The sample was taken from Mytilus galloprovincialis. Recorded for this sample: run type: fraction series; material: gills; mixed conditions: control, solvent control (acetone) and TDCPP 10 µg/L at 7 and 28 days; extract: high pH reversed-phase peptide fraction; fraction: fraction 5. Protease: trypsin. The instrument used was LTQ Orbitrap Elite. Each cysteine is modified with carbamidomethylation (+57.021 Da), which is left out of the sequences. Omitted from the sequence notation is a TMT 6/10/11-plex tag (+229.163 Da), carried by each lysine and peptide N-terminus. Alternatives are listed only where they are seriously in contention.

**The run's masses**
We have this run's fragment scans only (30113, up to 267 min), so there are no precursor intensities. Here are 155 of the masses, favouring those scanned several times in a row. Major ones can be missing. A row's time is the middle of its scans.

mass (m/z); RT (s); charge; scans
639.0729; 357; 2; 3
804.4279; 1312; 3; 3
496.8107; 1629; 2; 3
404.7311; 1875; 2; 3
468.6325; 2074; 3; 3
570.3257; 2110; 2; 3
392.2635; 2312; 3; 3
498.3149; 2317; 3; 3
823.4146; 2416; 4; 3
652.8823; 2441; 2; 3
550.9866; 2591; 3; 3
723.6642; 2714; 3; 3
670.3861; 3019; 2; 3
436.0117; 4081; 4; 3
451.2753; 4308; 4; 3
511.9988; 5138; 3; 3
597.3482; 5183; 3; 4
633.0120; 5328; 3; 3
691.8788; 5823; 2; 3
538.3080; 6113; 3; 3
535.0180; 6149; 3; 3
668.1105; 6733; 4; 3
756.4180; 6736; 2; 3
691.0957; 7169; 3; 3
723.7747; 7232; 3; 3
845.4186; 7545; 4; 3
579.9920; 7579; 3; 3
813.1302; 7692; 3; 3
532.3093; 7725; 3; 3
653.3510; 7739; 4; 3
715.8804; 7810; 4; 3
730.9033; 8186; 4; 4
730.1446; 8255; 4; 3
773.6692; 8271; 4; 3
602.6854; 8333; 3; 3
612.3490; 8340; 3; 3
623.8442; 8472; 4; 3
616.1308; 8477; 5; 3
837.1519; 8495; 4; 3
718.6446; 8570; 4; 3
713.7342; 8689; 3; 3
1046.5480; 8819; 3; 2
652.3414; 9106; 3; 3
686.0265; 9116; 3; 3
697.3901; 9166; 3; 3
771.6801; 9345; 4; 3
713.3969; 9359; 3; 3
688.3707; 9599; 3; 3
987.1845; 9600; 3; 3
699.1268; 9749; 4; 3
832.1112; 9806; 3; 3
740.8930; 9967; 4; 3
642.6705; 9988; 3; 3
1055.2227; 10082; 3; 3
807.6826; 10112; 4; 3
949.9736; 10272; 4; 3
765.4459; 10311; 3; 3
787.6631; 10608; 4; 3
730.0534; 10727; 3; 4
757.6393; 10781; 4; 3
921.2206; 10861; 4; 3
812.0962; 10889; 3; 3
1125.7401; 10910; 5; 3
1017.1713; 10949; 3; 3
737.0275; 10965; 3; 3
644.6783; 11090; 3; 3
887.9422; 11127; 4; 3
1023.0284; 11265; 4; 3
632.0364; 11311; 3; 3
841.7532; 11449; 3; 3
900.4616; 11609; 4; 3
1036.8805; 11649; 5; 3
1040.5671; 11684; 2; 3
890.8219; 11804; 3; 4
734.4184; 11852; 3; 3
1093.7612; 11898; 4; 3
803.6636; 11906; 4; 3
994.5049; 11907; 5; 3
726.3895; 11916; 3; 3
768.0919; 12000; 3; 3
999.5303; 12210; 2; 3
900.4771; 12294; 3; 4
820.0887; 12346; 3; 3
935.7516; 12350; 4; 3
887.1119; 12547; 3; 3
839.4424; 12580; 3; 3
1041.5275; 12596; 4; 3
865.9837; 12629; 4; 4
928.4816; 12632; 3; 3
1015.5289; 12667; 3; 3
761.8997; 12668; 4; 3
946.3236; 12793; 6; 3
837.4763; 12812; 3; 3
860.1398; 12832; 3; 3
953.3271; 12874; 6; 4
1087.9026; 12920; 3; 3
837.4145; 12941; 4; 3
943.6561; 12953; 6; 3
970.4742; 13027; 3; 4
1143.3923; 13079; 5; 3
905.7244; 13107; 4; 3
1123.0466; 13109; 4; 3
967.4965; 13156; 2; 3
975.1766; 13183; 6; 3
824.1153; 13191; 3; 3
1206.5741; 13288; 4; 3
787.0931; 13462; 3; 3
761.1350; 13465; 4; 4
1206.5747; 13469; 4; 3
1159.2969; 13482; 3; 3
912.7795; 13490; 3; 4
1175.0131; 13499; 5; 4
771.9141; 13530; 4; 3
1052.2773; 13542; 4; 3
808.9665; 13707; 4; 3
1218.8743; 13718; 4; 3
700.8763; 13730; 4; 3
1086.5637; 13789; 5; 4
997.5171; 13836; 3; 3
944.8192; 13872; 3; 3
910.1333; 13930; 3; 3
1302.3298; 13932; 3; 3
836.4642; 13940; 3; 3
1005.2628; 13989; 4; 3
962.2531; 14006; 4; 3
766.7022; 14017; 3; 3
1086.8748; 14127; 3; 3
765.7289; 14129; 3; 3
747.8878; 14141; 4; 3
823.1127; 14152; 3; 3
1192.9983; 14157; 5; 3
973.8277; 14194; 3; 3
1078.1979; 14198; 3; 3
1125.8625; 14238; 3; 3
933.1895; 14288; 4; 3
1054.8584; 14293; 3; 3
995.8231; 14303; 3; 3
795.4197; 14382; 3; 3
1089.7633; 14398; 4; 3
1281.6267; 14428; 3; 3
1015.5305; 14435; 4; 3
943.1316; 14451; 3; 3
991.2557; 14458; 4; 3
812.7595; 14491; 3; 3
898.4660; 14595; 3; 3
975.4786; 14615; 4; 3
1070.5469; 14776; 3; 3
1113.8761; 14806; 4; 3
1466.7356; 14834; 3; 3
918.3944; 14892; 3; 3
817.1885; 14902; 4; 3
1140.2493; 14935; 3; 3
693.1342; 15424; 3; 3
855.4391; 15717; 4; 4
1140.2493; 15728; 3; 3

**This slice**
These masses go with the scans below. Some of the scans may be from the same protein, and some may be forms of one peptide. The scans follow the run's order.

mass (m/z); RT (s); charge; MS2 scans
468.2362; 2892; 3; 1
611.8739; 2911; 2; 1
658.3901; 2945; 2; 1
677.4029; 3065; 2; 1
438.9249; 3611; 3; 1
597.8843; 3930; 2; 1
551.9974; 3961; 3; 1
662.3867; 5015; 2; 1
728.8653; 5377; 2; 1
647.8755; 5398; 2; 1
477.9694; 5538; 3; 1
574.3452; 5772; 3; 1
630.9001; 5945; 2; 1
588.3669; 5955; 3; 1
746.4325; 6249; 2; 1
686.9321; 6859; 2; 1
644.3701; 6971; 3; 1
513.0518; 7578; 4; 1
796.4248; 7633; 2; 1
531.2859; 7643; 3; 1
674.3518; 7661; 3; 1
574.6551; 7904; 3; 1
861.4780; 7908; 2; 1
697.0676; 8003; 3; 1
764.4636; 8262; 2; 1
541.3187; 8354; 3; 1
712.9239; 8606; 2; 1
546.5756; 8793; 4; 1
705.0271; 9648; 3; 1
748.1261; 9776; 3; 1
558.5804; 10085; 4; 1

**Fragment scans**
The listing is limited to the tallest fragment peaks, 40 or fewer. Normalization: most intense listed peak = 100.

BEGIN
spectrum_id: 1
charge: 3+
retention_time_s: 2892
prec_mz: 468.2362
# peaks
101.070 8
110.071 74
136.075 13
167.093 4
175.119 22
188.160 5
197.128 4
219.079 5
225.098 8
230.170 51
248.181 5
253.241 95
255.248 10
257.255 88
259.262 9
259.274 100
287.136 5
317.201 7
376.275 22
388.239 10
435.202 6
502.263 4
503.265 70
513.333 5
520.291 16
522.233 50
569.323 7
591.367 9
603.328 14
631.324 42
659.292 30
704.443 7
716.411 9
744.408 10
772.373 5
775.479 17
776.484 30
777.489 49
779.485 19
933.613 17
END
Best match: SADQLHSMER
Estimated confidence: 99%
Runners-up: nothing close
From: LTD domain-containing protein (MGAL_10B025541, A0A8B6BUK4)
Marked peaks: {"Imm-H": 110.071, "b3": 503.265, "intact tag": 230.170, "y4": 522.233, "b4": 631.324, "y5": 659.292, "y1": 175.119, "a4": 603.328, "b2": 388.239, "b5": 744.408, "a5": 716.411, "Imm-Q": 101.070, "b1": 317.201, "y3": 435.202, "y6": 772.373, "y2-NH3": 287.136}

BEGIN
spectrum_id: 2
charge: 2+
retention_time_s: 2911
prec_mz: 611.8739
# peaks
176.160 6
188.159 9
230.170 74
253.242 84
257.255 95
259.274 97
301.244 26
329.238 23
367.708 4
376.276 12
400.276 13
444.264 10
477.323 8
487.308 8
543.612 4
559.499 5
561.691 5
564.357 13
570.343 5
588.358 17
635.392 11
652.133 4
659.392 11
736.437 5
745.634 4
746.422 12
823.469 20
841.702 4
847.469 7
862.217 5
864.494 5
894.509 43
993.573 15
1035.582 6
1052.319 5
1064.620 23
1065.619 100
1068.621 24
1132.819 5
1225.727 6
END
Best match: VASTASTK
Estimated confidence: 99%
Runners-up: nothing close
From: Afadin (MGAL_10B002397, A0A8B6FJB1)
Marked peaks: {"intact tag": 230.170, "y7": 894.509, "a1": 301.244, "b1": 329.238, "y6": 823.469, "b4": 588.358, "b2": 400.276, "y3": 564.357, "b6": 746.422, "y1": 376.276, "y4": 635.392, "b5": 659.392, "y2": 477.323, "b3": 487.308, "b7": 847.469, "y5": 736.437, "b4-H2O": 570.343}

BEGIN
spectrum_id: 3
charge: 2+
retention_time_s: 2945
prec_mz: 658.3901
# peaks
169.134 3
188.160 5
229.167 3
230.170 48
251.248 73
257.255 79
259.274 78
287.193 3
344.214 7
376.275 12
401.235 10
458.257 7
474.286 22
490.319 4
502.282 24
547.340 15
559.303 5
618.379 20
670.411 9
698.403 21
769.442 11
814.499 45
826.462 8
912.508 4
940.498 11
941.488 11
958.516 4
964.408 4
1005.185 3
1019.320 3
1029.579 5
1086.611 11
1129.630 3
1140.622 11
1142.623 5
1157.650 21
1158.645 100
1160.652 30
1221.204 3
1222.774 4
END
Best match: GGGTPVAGNK
Estimated confidence: 99%
Runners-up: nothing close
From: Dynein light intermediate chain (MGAL_10B033588, A0A8B6F4T0)
Marked peaks: {"intact tag": 230.170, "y6": 814.499, "b4": 502.282, "a4": 474.286, "b6": 698.403, "y4": 618.379, "y3": 547.340, "y1": 376.275, "b9": 940.498, "b7": 769.442, "b3": 401.235, "a6": 670.411, "b8": 826.462, "b2": 344.214, "y9": 1029.579, "y2": 490.319, "a9": 912.508, "b1": 287.193}

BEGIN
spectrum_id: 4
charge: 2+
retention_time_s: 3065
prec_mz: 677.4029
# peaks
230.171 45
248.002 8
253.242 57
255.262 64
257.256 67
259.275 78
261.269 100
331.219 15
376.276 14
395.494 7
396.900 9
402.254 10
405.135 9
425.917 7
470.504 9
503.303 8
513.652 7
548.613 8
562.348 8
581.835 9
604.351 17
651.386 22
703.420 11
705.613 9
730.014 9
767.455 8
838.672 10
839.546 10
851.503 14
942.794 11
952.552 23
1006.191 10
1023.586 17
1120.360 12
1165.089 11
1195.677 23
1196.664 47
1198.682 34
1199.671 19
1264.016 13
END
Best match: TATTVSSTK
Estimated confidence: 99%
Runners-up: nothing close
From: Lysosome-associated membrane glycoprotein 5 (MGAL_10B008084, A0A8B6C5E3)
Marked peaks: {"intact tag": 230.171, "y7": 952.552, "y4": 651.386, "y8": 1023.586, "b4": 604.351, "b1": 331.219, "y1": 376.276, "y6": 851.503, "b5": 703.420, "b2": 402.254, "b3": 503.303}

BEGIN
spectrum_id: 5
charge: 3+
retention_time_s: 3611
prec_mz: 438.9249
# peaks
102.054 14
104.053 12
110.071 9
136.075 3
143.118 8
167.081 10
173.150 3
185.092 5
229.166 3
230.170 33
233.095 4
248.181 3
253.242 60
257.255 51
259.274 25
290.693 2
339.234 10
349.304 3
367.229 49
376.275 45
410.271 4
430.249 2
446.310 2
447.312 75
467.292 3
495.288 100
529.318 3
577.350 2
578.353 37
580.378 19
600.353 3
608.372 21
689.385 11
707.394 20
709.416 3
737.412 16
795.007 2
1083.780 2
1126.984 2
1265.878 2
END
Best match: HAGIEMAK
Estimated confidence: 99%
Runners-up: nothing close
From: Uncharacterized protein (MGAL_10B083169, A0A8B6CU91)
Marked peaks: {"b3": 495.288, "y2": 447.312, "b1": 367.229, "y1": 376.275, "y3": 578.353, "intact tag": 230.170, "b4": 608.372, "y4": 707.394, "a4": 580.378, "b5": 737.412, "Imm-E": 102.054, "Imm-M": 104.053, "y4-H2O": 689.385, "a1": 339.234, "Imm-H": 110.071, "a2": 410.271, "a3": 467.292, "a5": 709.416, "y6-H2O 2+": 430.249}

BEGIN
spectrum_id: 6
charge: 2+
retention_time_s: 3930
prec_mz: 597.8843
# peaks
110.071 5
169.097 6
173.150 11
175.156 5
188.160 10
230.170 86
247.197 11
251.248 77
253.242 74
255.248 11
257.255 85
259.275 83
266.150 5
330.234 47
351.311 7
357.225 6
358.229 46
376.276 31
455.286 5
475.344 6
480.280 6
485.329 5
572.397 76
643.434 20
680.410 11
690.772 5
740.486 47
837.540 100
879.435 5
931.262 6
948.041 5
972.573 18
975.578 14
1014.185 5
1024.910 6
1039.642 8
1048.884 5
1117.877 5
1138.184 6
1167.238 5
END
Best match: QPPAPVK
Estimated confidence: 99%
Runners-up: nothing close
From: Dynein heavy chain, axonemal (MGAL_10B002920, A0A8B6BVQ6)
Marked peaks: {"y6": 837.540, "intact tag": 230.170, "y3": 572.397, "y5": 740.486, "a1": 330.234, "b1": 358.229, "y1": 376.276, "y4": 643.434, "y2": 475.344, "internal-PPA": 266.150, "b2": 455.286}

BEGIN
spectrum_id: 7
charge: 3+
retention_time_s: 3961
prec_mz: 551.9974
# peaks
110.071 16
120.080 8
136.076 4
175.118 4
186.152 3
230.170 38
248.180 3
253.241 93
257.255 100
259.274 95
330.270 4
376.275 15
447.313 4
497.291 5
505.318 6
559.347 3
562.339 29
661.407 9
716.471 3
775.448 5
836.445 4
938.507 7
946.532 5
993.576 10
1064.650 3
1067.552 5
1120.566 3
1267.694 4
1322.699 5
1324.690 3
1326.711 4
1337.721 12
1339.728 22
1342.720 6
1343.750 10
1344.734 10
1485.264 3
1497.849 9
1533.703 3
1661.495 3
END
Best match: KEYNVGEK
Estimated confidence: 99%
Runners-up: nothing close
From: THD domain-containing protein (MGAL_10B066337, A0A8B6F0P1)
Marked peaks: {"intact tag": 230.170, "y3": 562.339, "y1": 376.275, "b4": 993.576, "y4": 661.407, "y6": 938.507, "y2": 505.318, "y5": 775.448, "y7": 1067.552, "b4 2+": 497.291, "Imm-Y": 136.076, "b2": 716.471}

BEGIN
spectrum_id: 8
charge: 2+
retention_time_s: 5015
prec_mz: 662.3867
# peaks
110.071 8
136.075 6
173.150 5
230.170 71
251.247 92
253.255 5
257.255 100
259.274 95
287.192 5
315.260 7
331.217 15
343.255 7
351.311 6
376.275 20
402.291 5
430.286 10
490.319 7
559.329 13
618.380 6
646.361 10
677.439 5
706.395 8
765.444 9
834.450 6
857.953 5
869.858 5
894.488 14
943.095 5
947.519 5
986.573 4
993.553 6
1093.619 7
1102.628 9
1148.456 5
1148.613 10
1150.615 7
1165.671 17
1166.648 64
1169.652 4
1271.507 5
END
Best match: TVEFQNK
Estimated confidence: 99%
Runners-up: nothing close
From: Dynein heavy chain, axonemal (MGAL_10B002920, A0A8B6BVQ6)
Marked peaks: {"intact tag": 230.170, "y1": 376.275, "b1": 331.217, "y5": 894.488, "b3": 559.329, "b2": 430.286, "y4": 765.444, "b4": 706.395, "y2": 490.319, "y3": 618.380, "b5": 834.450, "y6": 993.553, "a2": 402.291}

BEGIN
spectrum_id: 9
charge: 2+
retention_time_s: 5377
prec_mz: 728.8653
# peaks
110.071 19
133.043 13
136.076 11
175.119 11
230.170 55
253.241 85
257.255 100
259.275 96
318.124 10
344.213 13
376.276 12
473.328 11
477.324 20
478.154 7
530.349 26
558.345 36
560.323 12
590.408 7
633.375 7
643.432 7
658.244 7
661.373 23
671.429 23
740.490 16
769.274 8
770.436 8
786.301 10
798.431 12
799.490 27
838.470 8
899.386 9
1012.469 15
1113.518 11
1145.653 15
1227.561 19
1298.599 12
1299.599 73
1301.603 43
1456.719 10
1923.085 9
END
Best match: NTLIQYCCR
Estimated confidence: 99%
Runners-up: nothing close
From: Apextrin C-terminal domain-containing protein (MGAL_10B090758, A0A8B6ER85)
Marked peaks: {"intact tag": 230.170, "b3": 558.345, "b5": 799.490, "a3": 530.349, "b4": 671.429, "y7": 1012.469, "b1": 344.213, "Imm-C(cam)": 133.043, "Imm-Y": 136.076, "y1": 175.119, "y8": 1113.518, "precursor": 1456.719, "y2-NH3": 318.124, "y5": 786.301, "y6": 899.386, "y5-NH3": 769.274, "y4": 658.244, "y3-NH3": 478.154, "a4": 643.432}

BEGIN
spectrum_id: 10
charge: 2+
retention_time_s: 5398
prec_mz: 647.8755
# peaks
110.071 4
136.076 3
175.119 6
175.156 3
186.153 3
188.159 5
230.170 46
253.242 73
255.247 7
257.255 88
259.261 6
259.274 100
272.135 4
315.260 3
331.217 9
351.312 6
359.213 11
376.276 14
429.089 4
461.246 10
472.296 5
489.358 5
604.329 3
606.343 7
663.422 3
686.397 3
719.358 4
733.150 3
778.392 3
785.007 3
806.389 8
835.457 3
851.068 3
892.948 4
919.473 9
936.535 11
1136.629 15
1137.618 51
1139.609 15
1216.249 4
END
Best match: ELCSSLK
Estimated confidence: 80%
Runners-up: another sequence or form [20%]
From: Dynein axonemal assembly factor 5 TPR repeats domain-containing protein (MGAL_10B021926, A0A8B6HS34), if the peptide is right
Marked peaks: {"intact tag": 230.170, "y1": 376.276, "y6": 936.535, "b1": 359.213, "b6": 919.473, "a1": 331.217, "b5": 806.389, "b2": 472.296, "y2": 489.358, "b4": 719.358, "a3": 604.329, "y4": 663.422, "a5": 778.392}

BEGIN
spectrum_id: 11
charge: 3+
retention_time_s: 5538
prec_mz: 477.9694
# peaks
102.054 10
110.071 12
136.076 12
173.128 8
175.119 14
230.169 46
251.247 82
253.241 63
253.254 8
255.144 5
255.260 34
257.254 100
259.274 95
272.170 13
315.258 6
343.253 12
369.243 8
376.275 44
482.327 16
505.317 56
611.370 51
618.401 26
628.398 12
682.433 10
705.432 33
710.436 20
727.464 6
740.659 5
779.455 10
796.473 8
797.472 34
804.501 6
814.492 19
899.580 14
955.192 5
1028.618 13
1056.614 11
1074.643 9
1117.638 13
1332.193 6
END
Best match: RIEVSLEK
Estimated confidence: 99%
Runners-up: nothing close
From: C1q domain-containing protein (MGAL_10B058542, A0A8B6DVP0)
Marked peaks: {"y2": 505.317, "b3-NH3": 611.370, "intact tag": 230.169, "y1": 376.275, "b5-NH3": 797.472, "y4": 705.432, "y3": 618.401, "b4-NH3": 710.436, "b5": 814.492, "b2-NH3": 482.327, "y7-H2O": 1028.618, "b3": 628.398, "b7": 1056.614, "Imm-E": 102.054, "y5": 804.501, "b4": 727.464}

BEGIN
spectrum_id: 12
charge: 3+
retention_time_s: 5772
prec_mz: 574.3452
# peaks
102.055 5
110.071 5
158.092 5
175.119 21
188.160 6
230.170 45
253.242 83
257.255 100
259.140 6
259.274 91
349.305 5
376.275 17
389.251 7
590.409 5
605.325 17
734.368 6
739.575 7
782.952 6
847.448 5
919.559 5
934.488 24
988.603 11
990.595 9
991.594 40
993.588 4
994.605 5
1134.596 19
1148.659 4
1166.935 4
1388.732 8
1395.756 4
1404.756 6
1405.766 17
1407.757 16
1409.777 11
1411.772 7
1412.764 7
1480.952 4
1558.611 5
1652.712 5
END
Best match: KSISLESEITR
Estimated confidence: 99%
Runners-up: nothing close
From: Protein kinase domain-containing protein (MGAL_10B008034, A0A8B6GFR8)
Marked peaks: {"intact tag": 230.170, "y8": 934.488, "y1": 175.119, "y10": 1134.596, "y5": 605.325, "y3": 389.251, "y2-NH3": 259.140, "y6": 734.368, "Imm-E": 102.055, "y1-NH3": 158.092, "y7": 847.448}

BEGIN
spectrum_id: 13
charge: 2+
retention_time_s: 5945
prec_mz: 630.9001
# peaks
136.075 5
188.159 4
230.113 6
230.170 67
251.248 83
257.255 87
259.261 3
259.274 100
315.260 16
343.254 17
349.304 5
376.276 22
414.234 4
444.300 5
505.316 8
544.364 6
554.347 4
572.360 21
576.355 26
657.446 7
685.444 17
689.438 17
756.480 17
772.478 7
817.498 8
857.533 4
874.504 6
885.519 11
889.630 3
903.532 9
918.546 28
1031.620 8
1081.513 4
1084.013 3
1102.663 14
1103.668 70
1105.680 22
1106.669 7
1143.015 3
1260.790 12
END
Best match: LTQIAEK
Estimated confidence: 99%
Runners-up: nothing close
From: Dynactin 2 (MGAL_10B003874, A0A8B6GFK9)
Marked peaks: {"intact tag": 230.170, "y6": 918.546, "y3": 576.355, "y1": 376.276, "b3": 572.360, "b1": 343.254, "b5": 756.480, "y4": 689.438, "b4": 685.444, "a1": 315.260, "precursor": 1260.790, "b6": 885.519, "y5": 817.498, "y2": 505.316, "a4": 657.446, "a3": 544.364, "b2": 444.300, "b3-H2O": 554.347, "a6": 857.533, "internal-TQIA": 414.234}

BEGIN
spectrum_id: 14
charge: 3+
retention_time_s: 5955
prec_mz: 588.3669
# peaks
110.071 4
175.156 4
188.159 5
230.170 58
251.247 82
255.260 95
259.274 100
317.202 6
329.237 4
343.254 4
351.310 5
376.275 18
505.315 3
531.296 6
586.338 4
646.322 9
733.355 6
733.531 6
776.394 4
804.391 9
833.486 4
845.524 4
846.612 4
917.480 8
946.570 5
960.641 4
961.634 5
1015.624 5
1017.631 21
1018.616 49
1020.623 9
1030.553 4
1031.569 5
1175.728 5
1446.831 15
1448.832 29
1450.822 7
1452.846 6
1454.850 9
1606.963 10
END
Best match: SVDDSALIKK
Estimated confidence: 90%
Runners-up: nothing close
From: Matrin-type domain-containing protein (MGAL_10B071725, A0A8B6D482)
Marked peaks: {"intact tag": 230.170, "y1": 376.275, "b4": 646.322, "b6": 804.391, "b7": 917.480, "y2": 733.531, "b3": 531.296, "b1": 317.202, "b5": 733.355, "b8": 1030.553, "y3": 846.612, "a6": 776.394}

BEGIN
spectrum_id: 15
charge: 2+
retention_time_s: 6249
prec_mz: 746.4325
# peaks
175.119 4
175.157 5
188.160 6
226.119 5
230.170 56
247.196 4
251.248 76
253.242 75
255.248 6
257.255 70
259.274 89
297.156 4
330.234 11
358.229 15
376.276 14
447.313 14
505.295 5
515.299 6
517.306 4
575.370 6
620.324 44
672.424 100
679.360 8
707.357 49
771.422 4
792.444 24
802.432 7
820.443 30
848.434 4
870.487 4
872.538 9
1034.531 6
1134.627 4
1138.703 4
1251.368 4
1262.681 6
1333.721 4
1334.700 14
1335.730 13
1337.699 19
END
Best match: QFDSIPQAK
Estimated confidence: 99%
Runners-up: nothing close
From: Dynein heavy chain, axonemal (MGAL_10B002920, A0A8B6BVQ6)
Marked peaks: {"y4": 672.424, "intact tag": 230.170, "b4": 707.357, "b3": 620.324, "b5": 820.443, "a5": 792.444, "b1": 358.229, "y1": 376.276, "y2": 447.313, "a1": 330.234, "y6": 872.538, "a4": 679.360, "b5-H2O": 802.432, "y3": 575.370, "b2": 505.295, "y8": 1134.627, "internal-PQA": 297.156}

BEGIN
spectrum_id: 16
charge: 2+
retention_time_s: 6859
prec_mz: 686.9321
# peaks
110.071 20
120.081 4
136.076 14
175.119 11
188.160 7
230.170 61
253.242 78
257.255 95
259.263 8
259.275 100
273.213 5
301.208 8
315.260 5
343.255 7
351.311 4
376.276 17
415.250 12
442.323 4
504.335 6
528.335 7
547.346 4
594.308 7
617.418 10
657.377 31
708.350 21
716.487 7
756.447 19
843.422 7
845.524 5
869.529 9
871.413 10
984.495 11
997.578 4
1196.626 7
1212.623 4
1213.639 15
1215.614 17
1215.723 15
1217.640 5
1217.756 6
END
Best match: ANLEVLQK
Estimated confidence: 99%
Runners-up: nothing close
From: RNA helicase (MGAL_10B010977, A0A8B6G7L2)
Marked peaks: {"intact tag": 230.170, "b4": 657.377, "b5": 756.447, "y1": 376.276, "b2": 415.250, "y3": 617.418, "b6": 869.529, "b1": 301.208, "y4": 716.487, "b3": 528.335, "y2": 504.335, "a1": 273.213, "y5": 845.524}
Probable second peptide in the scan: SYNNYLIVR [z=2] - y1 175.119, b3 594.308, b4 708.350, b5 871.413, b6 984.495

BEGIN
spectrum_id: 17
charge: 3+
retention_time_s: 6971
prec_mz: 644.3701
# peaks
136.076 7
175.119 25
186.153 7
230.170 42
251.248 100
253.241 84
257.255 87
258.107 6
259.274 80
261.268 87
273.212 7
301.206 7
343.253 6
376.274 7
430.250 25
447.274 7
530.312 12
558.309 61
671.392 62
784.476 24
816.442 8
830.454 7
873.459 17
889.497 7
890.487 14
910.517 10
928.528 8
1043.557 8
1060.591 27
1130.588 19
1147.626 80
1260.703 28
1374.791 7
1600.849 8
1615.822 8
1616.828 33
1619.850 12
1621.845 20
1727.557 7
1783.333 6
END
Best match: AEQLISGLGGEKDR
Estimated confidence: 99%
Runners-up: nothing close
From: Dynein heavy chain, axonemal (MGAL_10B002920, A0A8B6BVQ6)
Marked peaks: {"y9": 1147.626, "b4": 671.392, "b3": 558.309, "intact tag": 230.170, "y10": 1260.703, "y8": 1060.591, "y1": 175.119, "b2": 430.250, "b5": 784.476, "y9-NH3": 1130.588, "y6-NH3": 873.459, "y6": 890.487, "a3": 530.312, "b7-H2O": 910.517, "y8-NH3": 1043.557, "y5-NH3": 816.442, "b7": 928.528, "b1": 301.206, "a1": 273.212, "internal-EQ": 258.107}

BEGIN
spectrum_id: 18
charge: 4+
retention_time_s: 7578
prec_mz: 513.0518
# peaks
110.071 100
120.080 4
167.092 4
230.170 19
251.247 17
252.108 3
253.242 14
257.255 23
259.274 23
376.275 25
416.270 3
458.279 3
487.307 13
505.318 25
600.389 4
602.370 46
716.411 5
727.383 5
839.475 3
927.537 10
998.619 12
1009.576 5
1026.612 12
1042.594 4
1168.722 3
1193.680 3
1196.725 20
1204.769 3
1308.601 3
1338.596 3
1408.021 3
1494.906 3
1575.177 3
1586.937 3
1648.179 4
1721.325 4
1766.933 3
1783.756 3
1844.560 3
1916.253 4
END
Best match: LDRLEAVIGHNPEK
Estimated confidence: 99%
Runners-up: nothing close
From: Dynactin 2 (MGAL_10B003874, A0A8B6GFK9)
Marked peaks: {"Imm-H": 110.071, "y3": 602.370, "y2": 505.318, "y1": 376.275, "b9": 1196.725, "intact tag": 230.170, "y2-H2O": 487.307, "a7": 998.619, "b7": 1026.612, "b6": 927.537, "b7-NH3": 1009.576, "y4": 716.411, "b5-NH3": 839.475, "b2": 458.279, "a9": 1168.722, "y9": 1193.680, "internal-HN": 252.108}

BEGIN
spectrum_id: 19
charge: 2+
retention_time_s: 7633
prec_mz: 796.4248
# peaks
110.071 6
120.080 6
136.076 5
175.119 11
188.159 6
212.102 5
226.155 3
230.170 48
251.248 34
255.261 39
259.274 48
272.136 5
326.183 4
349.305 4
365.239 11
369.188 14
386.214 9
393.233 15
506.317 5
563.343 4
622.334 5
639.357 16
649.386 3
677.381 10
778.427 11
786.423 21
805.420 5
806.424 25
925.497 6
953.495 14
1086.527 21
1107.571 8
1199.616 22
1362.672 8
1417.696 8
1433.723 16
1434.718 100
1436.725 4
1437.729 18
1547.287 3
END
Best match: YIGNEFPGVPNR
Estimated confidence: 99%
Runners-up: nothing close
From: Matrix metalloproteinase-14 (Membrane-inserted) (MGAL_10B064187, A0A8B6GWE8)
Marked peaks: {"intact tag": 230.170, "b5": 806.424, "y11": 1199.616, "y10": 1086.527, "y7": 786.423, "y6": 639.357, "b1": 393.233, "y3-NH3": 369.188, "b6": 953.495, "y1": 175.119, "a1": 365.239, "a5": 778.427, "b4": 677.381, "y3": 386.214, "b8": 1107.571, "a6": 925.497, "Imm-F": 120.080, "y2-NH3": 272.136, "b2": 506.317, "y6-NH3": 622.334, "Imm-Y": 136.076, "b3": 563.343, "a4": 649.386}

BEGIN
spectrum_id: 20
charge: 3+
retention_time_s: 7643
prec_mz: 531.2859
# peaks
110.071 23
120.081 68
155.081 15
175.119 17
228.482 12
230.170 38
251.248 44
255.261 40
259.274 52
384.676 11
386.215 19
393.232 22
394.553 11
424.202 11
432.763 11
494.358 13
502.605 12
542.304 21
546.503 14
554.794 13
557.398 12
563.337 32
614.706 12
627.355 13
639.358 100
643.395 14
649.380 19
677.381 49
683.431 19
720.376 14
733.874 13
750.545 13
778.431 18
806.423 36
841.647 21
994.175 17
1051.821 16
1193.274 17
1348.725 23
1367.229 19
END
The same neutral mass as scan 19, at another charge and at about the same time. Recurring here: that scan's b1, b3, b4, b5, y1, y3 and y6.
Best match: YIGNEFPGVPNR
Estimated confidence: 99%
Runners-up: nothing close
From: Matrix metalloproteinase-14 (Membrane-inserted) (MGAL_10B064187, A0A8B6GWE8)
Marked peaks: {"y6": 639.358, "Imm-F": 120.081, "b4": 677.381, "intact tag": 230.170, "b5": 806.423, "b3": 563.337, "b1": 393.232, "y5": 542.304, "y3": 386.215, "a5": 778.431, "y1": 175.119}

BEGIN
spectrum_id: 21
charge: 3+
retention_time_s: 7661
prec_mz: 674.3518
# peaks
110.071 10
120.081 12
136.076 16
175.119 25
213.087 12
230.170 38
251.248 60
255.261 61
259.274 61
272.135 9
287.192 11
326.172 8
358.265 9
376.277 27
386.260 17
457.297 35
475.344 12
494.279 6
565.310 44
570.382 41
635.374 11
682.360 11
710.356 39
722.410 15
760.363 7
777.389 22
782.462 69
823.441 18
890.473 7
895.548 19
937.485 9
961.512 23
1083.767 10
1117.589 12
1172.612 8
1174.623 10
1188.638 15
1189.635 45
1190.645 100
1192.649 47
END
Best match: TYSELNTNFSCVK
Estimated confidence: 99%
Runners-up: nothing close
From: Leucine-rich repeat flightless-interacting protein 2 (MGAL_10B093746, A0A8B6DWI0)
Marked peaks: {"b4": 710.356, "intact tag": 230.170, "y1": 376.277, "b5": 823.441, "Imm-Y": 136.076, "y4": 722.410, "y2": 475.344, "Imm-F": 120.081, "y3": 635.374, "a4": 682.360, "b6": 937.485, "y1-H2O": 358.265, "b2": 494.279}

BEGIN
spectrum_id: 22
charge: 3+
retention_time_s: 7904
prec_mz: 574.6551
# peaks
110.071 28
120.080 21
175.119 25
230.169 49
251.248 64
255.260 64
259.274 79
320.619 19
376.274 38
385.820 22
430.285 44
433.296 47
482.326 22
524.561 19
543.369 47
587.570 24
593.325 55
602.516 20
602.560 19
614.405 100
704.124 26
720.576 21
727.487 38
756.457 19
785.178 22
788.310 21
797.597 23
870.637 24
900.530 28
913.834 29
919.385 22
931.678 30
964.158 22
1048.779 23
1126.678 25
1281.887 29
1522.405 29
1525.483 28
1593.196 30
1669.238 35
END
Best match: SILALGDTECGK
Estimated confidence: 99%
Runners-up: nothing close
From: Dynein light intermediate chain (MGAL_10B033588, A0A8B6F4T0)
Marked peaks: {"b4": 614.405, "y3": 593.325, "intact tag": 230.169, "y2": 433.296, "b3": 543.369, "b2": 430.285, "y1": 376.274, "b5": 727.487}

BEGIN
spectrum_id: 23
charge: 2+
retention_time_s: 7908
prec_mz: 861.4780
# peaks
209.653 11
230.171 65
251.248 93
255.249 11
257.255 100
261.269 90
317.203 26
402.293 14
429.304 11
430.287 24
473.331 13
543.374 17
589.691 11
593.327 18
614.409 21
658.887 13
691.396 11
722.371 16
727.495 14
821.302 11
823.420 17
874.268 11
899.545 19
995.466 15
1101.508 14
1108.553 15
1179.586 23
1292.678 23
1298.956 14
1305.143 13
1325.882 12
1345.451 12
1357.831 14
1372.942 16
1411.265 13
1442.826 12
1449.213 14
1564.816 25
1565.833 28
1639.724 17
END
The same neutral mass as scan 22, in a different charge state and at about the same time. The peaks in common include scan 22's b2, b3, b4, b5 and y3.
Best match: SILALGDTECGK
Estimated confidence: 99%
Runners-up: nothing close
From: Dynein light intermediate chain (MGAL_10B033588, A0A8B6F4T0)
Marked peaks: {"intact tag": 230.171, "b1": 317.203, "b2": 430.287, "y9": 1179.586, "y10": 1292.678, "b4": 614.409, "b7": 899.545, "y3": 593.327, "b3": 543.374, "y5": 823.420, "y4": 722.371, "y8": 1108.553, "y7": 995.466, "a2": 402.293, "b5": 727.495}

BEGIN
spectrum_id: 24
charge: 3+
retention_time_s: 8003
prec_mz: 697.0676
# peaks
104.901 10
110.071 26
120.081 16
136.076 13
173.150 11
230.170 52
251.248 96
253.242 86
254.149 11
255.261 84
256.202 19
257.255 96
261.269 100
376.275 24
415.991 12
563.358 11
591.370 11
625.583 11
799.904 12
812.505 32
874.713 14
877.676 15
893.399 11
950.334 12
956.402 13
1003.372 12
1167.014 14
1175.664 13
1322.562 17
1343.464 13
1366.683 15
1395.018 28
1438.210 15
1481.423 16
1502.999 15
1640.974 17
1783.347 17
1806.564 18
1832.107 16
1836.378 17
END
Best match: unidentified

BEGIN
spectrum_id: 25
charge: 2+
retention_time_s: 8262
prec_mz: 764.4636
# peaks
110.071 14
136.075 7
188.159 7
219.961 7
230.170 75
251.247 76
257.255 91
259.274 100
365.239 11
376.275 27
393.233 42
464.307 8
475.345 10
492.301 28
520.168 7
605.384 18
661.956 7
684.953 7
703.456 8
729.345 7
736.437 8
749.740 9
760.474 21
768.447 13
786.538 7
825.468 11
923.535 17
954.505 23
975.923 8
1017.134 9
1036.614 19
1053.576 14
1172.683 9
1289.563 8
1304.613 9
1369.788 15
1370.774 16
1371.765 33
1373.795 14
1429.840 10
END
Best match: YVLYGEVVK
Estimated confidence: 99%
Runners-up: nothing close
From: Uncharacterized protein (MGAL_10B002767, A0A8B6EA18)
Marked peaks: {"intact tag": 230.170, "b1": 393.233, "b2": 492.301, "y1": 376.275, "b6": 954.505, "y5": 760.474, "y7": 1036.614, "b3": 605.384, "y6": 923.535, "b7": 1053.576, "b4": 768.447, "b5": 825.468, "a1": 365.239, "y2": 475.345, "a2": 464.307, "y4": 703.456, "Imm-Y": 136.075}

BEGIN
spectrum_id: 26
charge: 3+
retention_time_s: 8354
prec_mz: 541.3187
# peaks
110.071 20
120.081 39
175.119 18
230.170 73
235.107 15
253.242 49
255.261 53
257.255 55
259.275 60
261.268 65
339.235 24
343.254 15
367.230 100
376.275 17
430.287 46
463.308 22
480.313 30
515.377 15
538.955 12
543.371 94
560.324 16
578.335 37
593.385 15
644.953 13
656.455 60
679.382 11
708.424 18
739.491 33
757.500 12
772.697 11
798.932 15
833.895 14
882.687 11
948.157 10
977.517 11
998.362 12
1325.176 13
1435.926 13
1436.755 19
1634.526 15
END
Best match: LSILTADTDSK
Estimated confidence: 99%
Runners-up: nothing close
From: Dynactin 2 (MGAL_10B003874, A0A8B6GFK9)
Marked peaks: {"b3": 543.371, "intact tag": 230.170, "b4": 656.455, "b2": 430.287, "y3": 578.335, "b5-H2O": 739.491, "y2": 463.308, "y1": 376.275, "y3-H2O": 560.324, "a3": 515.377, "b1": 343.254, "b5": 757.500, "y4": 679.382}

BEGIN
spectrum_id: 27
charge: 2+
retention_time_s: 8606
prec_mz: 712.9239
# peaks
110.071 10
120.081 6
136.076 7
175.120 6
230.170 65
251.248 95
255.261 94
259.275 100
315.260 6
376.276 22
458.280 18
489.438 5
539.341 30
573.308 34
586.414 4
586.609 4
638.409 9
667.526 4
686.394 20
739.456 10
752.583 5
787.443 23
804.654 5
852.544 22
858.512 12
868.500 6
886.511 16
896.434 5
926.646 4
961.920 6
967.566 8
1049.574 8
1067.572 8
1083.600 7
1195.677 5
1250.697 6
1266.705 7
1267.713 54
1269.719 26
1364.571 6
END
Best match: LDDLTVYK
Estimated confidence: 99%
Runners-up: nothing close
From: Dynein heavy chain, axonemal (MGAL_10B002920, A0A8B6BVQ6)
Marked peaks: {"intact tag": 230.170, "b3": 573.308, "y2": 539.341, "b5": 787.443, "y1": 376.276, "y5": 852.544, "b4": 686.394, "b2": 458.280, "b6": 886.511, "a6": 858.512, "y4": 739.456, "y3": 638.409, "b7": 1049.574, "y6": 967.566, "Imm-Y": 136.076, "a1": 315.260, "b6-H2O": 868.500}

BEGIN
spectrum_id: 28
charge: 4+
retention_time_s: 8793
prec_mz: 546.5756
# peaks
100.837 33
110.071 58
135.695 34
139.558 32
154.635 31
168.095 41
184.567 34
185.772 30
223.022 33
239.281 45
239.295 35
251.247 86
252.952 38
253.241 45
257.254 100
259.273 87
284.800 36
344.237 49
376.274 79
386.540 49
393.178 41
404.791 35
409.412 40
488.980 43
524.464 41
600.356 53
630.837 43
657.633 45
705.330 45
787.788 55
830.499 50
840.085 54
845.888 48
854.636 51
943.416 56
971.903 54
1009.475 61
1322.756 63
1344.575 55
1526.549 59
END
Best match: unidentified

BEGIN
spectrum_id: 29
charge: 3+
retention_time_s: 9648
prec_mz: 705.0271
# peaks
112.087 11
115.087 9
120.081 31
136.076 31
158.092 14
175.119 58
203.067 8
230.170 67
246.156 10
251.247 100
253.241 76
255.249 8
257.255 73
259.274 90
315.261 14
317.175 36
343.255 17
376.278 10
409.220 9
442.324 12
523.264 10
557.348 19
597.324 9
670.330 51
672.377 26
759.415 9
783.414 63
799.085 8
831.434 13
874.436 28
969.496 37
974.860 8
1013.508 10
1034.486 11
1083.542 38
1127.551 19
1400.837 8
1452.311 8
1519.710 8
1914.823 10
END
Best match: LVDDSDRNWLFNYAR
Estimated confidence: 99%
Runners-up: nothing close
From: Dynein heavy chain, axonemal (MGAL_10B002920, A0A8B6BVQ6)
Marked peaks: {"intact tag": 230.170, "y6": 783.414, "y1": 175.119, "y5": 670.330, "y8": 1083.542, "y7": 969.496, "Imm-F": 120.081, "Imm-Y": 136.076, "b6": 874.436, "b4": 672.377, "b3": 557.348, "b8-NH3": 1127.551, "b1": 343.255, "a1": 315.261, "y1-NH3": 158.092, "b2": 442.324, "Imm-R-NH3": 112.087, "b7-NH3": 1013.508, "y4": 523.264, "y2": 246.156, "b5": 759.415, "y3": 409.220, "internal-DS": 203.067}

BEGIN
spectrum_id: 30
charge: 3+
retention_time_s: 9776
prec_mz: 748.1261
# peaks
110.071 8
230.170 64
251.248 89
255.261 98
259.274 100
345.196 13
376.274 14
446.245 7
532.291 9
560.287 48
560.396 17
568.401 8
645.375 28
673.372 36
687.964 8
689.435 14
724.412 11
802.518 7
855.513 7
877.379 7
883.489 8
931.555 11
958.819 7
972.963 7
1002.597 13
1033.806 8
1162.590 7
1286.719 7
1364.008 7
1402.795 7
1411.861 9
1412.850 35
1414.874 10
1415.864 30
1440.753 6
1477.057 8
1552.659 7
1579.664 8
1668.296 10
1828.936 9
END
Best match: DTNIPLKAEIEALK
Estimated confidence: 99%
Runners-up: nothing close
From: LTD domain-containing protein (MGAL_10B025541, A0A8B6BUK4)
Marked peaks: {"intact tag": 230.170, "b3": 560.287, "b4": 673.372, "a4": 645.375, "y3": 560.396, "y1": 376.274, "y4": 689.435, "b1": 345.196, "y7": 1002.597, "y6": 931.555, "a3": 532.291, "internal-PLK": 568.401, "y5": 802.518, "b2": 446.245}

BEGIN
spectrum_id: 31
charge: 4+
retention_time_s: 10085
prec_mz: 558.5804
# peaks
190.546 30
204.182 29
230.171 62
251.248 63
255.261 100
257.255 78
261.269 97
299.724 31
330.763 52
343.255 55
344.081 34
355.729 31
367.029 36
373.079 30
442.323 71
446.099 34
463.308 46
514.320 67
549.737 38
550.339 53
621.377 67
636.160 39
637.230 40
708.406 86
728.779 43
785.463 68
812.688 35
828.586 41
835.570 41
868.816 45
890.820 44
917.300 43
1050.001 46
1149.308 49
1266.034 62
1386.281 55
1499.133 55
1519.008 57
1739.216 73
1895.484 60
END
Best match: no peptide assigned

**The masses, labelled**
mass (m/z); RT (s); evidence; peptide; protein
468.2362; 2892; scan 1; SADQLHSMER; LTD domain-containing protein (A0A8B6BUK4)
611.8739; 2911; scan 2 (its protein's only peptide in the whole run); VASTASTK; Afadin (A0A8B6FJB1) (rests on one peptide)
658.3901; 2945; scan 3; GGGTPVAGNK; Dynein light intermediate chain (A0A8B6F4T0)
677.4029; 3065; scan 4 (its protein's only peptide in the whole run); TATTVSSTK; Lysosome-associated membrane glycoprotein 5 (A0A8B6C5E3) (rests on one peptide)
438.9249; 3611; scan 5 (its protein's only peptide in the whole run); HAGIEMAK; Uncharacterized protein (A0A8B6CU91) (rests on one peptide)
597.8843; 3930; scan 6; QPPAPVK; Dynein heavy chain, axonemal (A0A8B6BVQ6)
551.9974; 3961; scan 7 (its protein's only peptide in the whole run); KEYNVGEK; THD domain-containing protein (A0A8B6F0P1) (rests on one peptide)
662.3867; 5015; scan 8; TVEFQNK; Dynein heavy chain, axonemal (A0A8B6BVQ6)
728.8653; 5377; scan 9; NTLIQYCCR; Apextrin C-terminal domain-containing protein (A0A8B6ER85)
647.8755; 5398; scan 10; ELCSSLK (uncertain); Dynein axonemal assembly factor 5 TPR repeats domain-containing protein (A0A8B6HS34), if the peptide is right
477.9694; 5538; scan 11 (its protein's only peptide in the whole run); RIEVSLEK; C1q domain-containing protein (A0A8B6DVP0) (rests on one peptide)
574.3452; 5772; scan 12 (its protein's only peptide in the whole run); KSISLESEITR; Protein kinase domain-containing protein (A0A8B6GFR8) (rests on one peptide)
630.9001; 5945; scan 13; LTQIAEK; Dynactin 2 (A0A8B6GFK9)
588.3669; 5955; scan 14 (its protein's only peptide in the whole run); SVDDSALIKK; Matrin-type domain-containing protein (A0A8B6D482) (rests on one peptide)
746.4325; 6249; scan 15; QFDSIPQAK; Dynein heavy chain, axonemal (A0A8B6BVQ6)
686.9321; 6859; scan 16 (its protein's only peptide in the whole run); ANLEVLQK; RNA helicase (A0A8B6G7L2) (rests on one peptide)
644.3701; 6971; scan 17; AEQLISGLGGEKDR; Dynein heavy chain, axonemal (A0A8B6BVQ6)
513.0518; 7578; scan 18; LDRLEAVIGHNPEK; Dynactin 2 (A0A8B6GFK9)
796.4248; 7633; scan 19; YIGNEFPGVPNR; Matrix metalloproteinase-14 (Membrane-inserted) (A0A8B6GWE8)
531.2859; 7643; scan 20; YIGNEFPGVPNR; Matrix metalloproteinase-14 (Membrane-inserted) (A0A8B6GWE8)
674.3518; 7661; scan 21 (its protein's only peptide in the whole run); TYSELNTNFSCVK; Leucine-rich repeat flightless-interacting protein 2 (A0A8B6DWI0) (rests on one peptide)
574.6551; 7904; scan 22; SILALGDTECGK; Dynein light intermediate chain (A0A8B6F4T0)
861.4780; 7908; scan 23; SILALGDTECGK; Dynein light intermediate chain (A0A8B6F4T0)
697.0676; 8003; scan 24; unassigned; -
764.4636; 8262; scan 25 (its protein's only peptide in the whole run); YVLYGEVVK; Uncharacterized protein (A0A8B6EA18) (rests on one peptide)
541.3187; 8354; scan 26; LSILTADTDSK; Dynactin 2 (A0A8B6GFK9)
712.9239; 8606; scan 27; LDDLTVYK; Dynein heavy chain, axonemal (A0A8B6BVQ6)
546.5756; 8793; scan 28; unassigned; -
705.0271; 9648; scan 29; LVDDSDRNWLFNYAR; Dynein heavy chain, axonemal (A0A8B6BVQ6)
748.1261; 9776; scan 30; DTNIPLKAEIEALK; LTD domain-containing protein (A0A8B6BUK4)
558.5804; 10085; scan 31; unassigned; -

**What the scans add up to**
- Scans 1 and 30: 2 peptides of LTD domain-containing protein (MGAL_10B025541, A0A8B6BUK4). These scans cover residues 543-552 and 573-586 of its 1108 residues.
- Scans 3, 22 and 23: 2 peptides of Dynein light intermediate chain (MGAL_10B033588, A0A8B6F4T0). These scans cover residues 31-42 and 423-432 of its 481 residues.
- Scans 6, 8, 15, 17, 27 and 29: 6 peptides of Dynein heavy chain, axonemal (MGAL_10B002920, A0A8B6BVQ6). These scans cover residues 762-768, 802-810, 2210-2224, 2690-2696, 2867-2880 and 3245-3252 of its 3340 residues.
- Scans 13, 18 and 26: 3 peptides of Dynactin 2 (MGAL_10B003874, A0A8B6GFK9). These scans cover residues 231-255 and 290-296 of its 401 residues.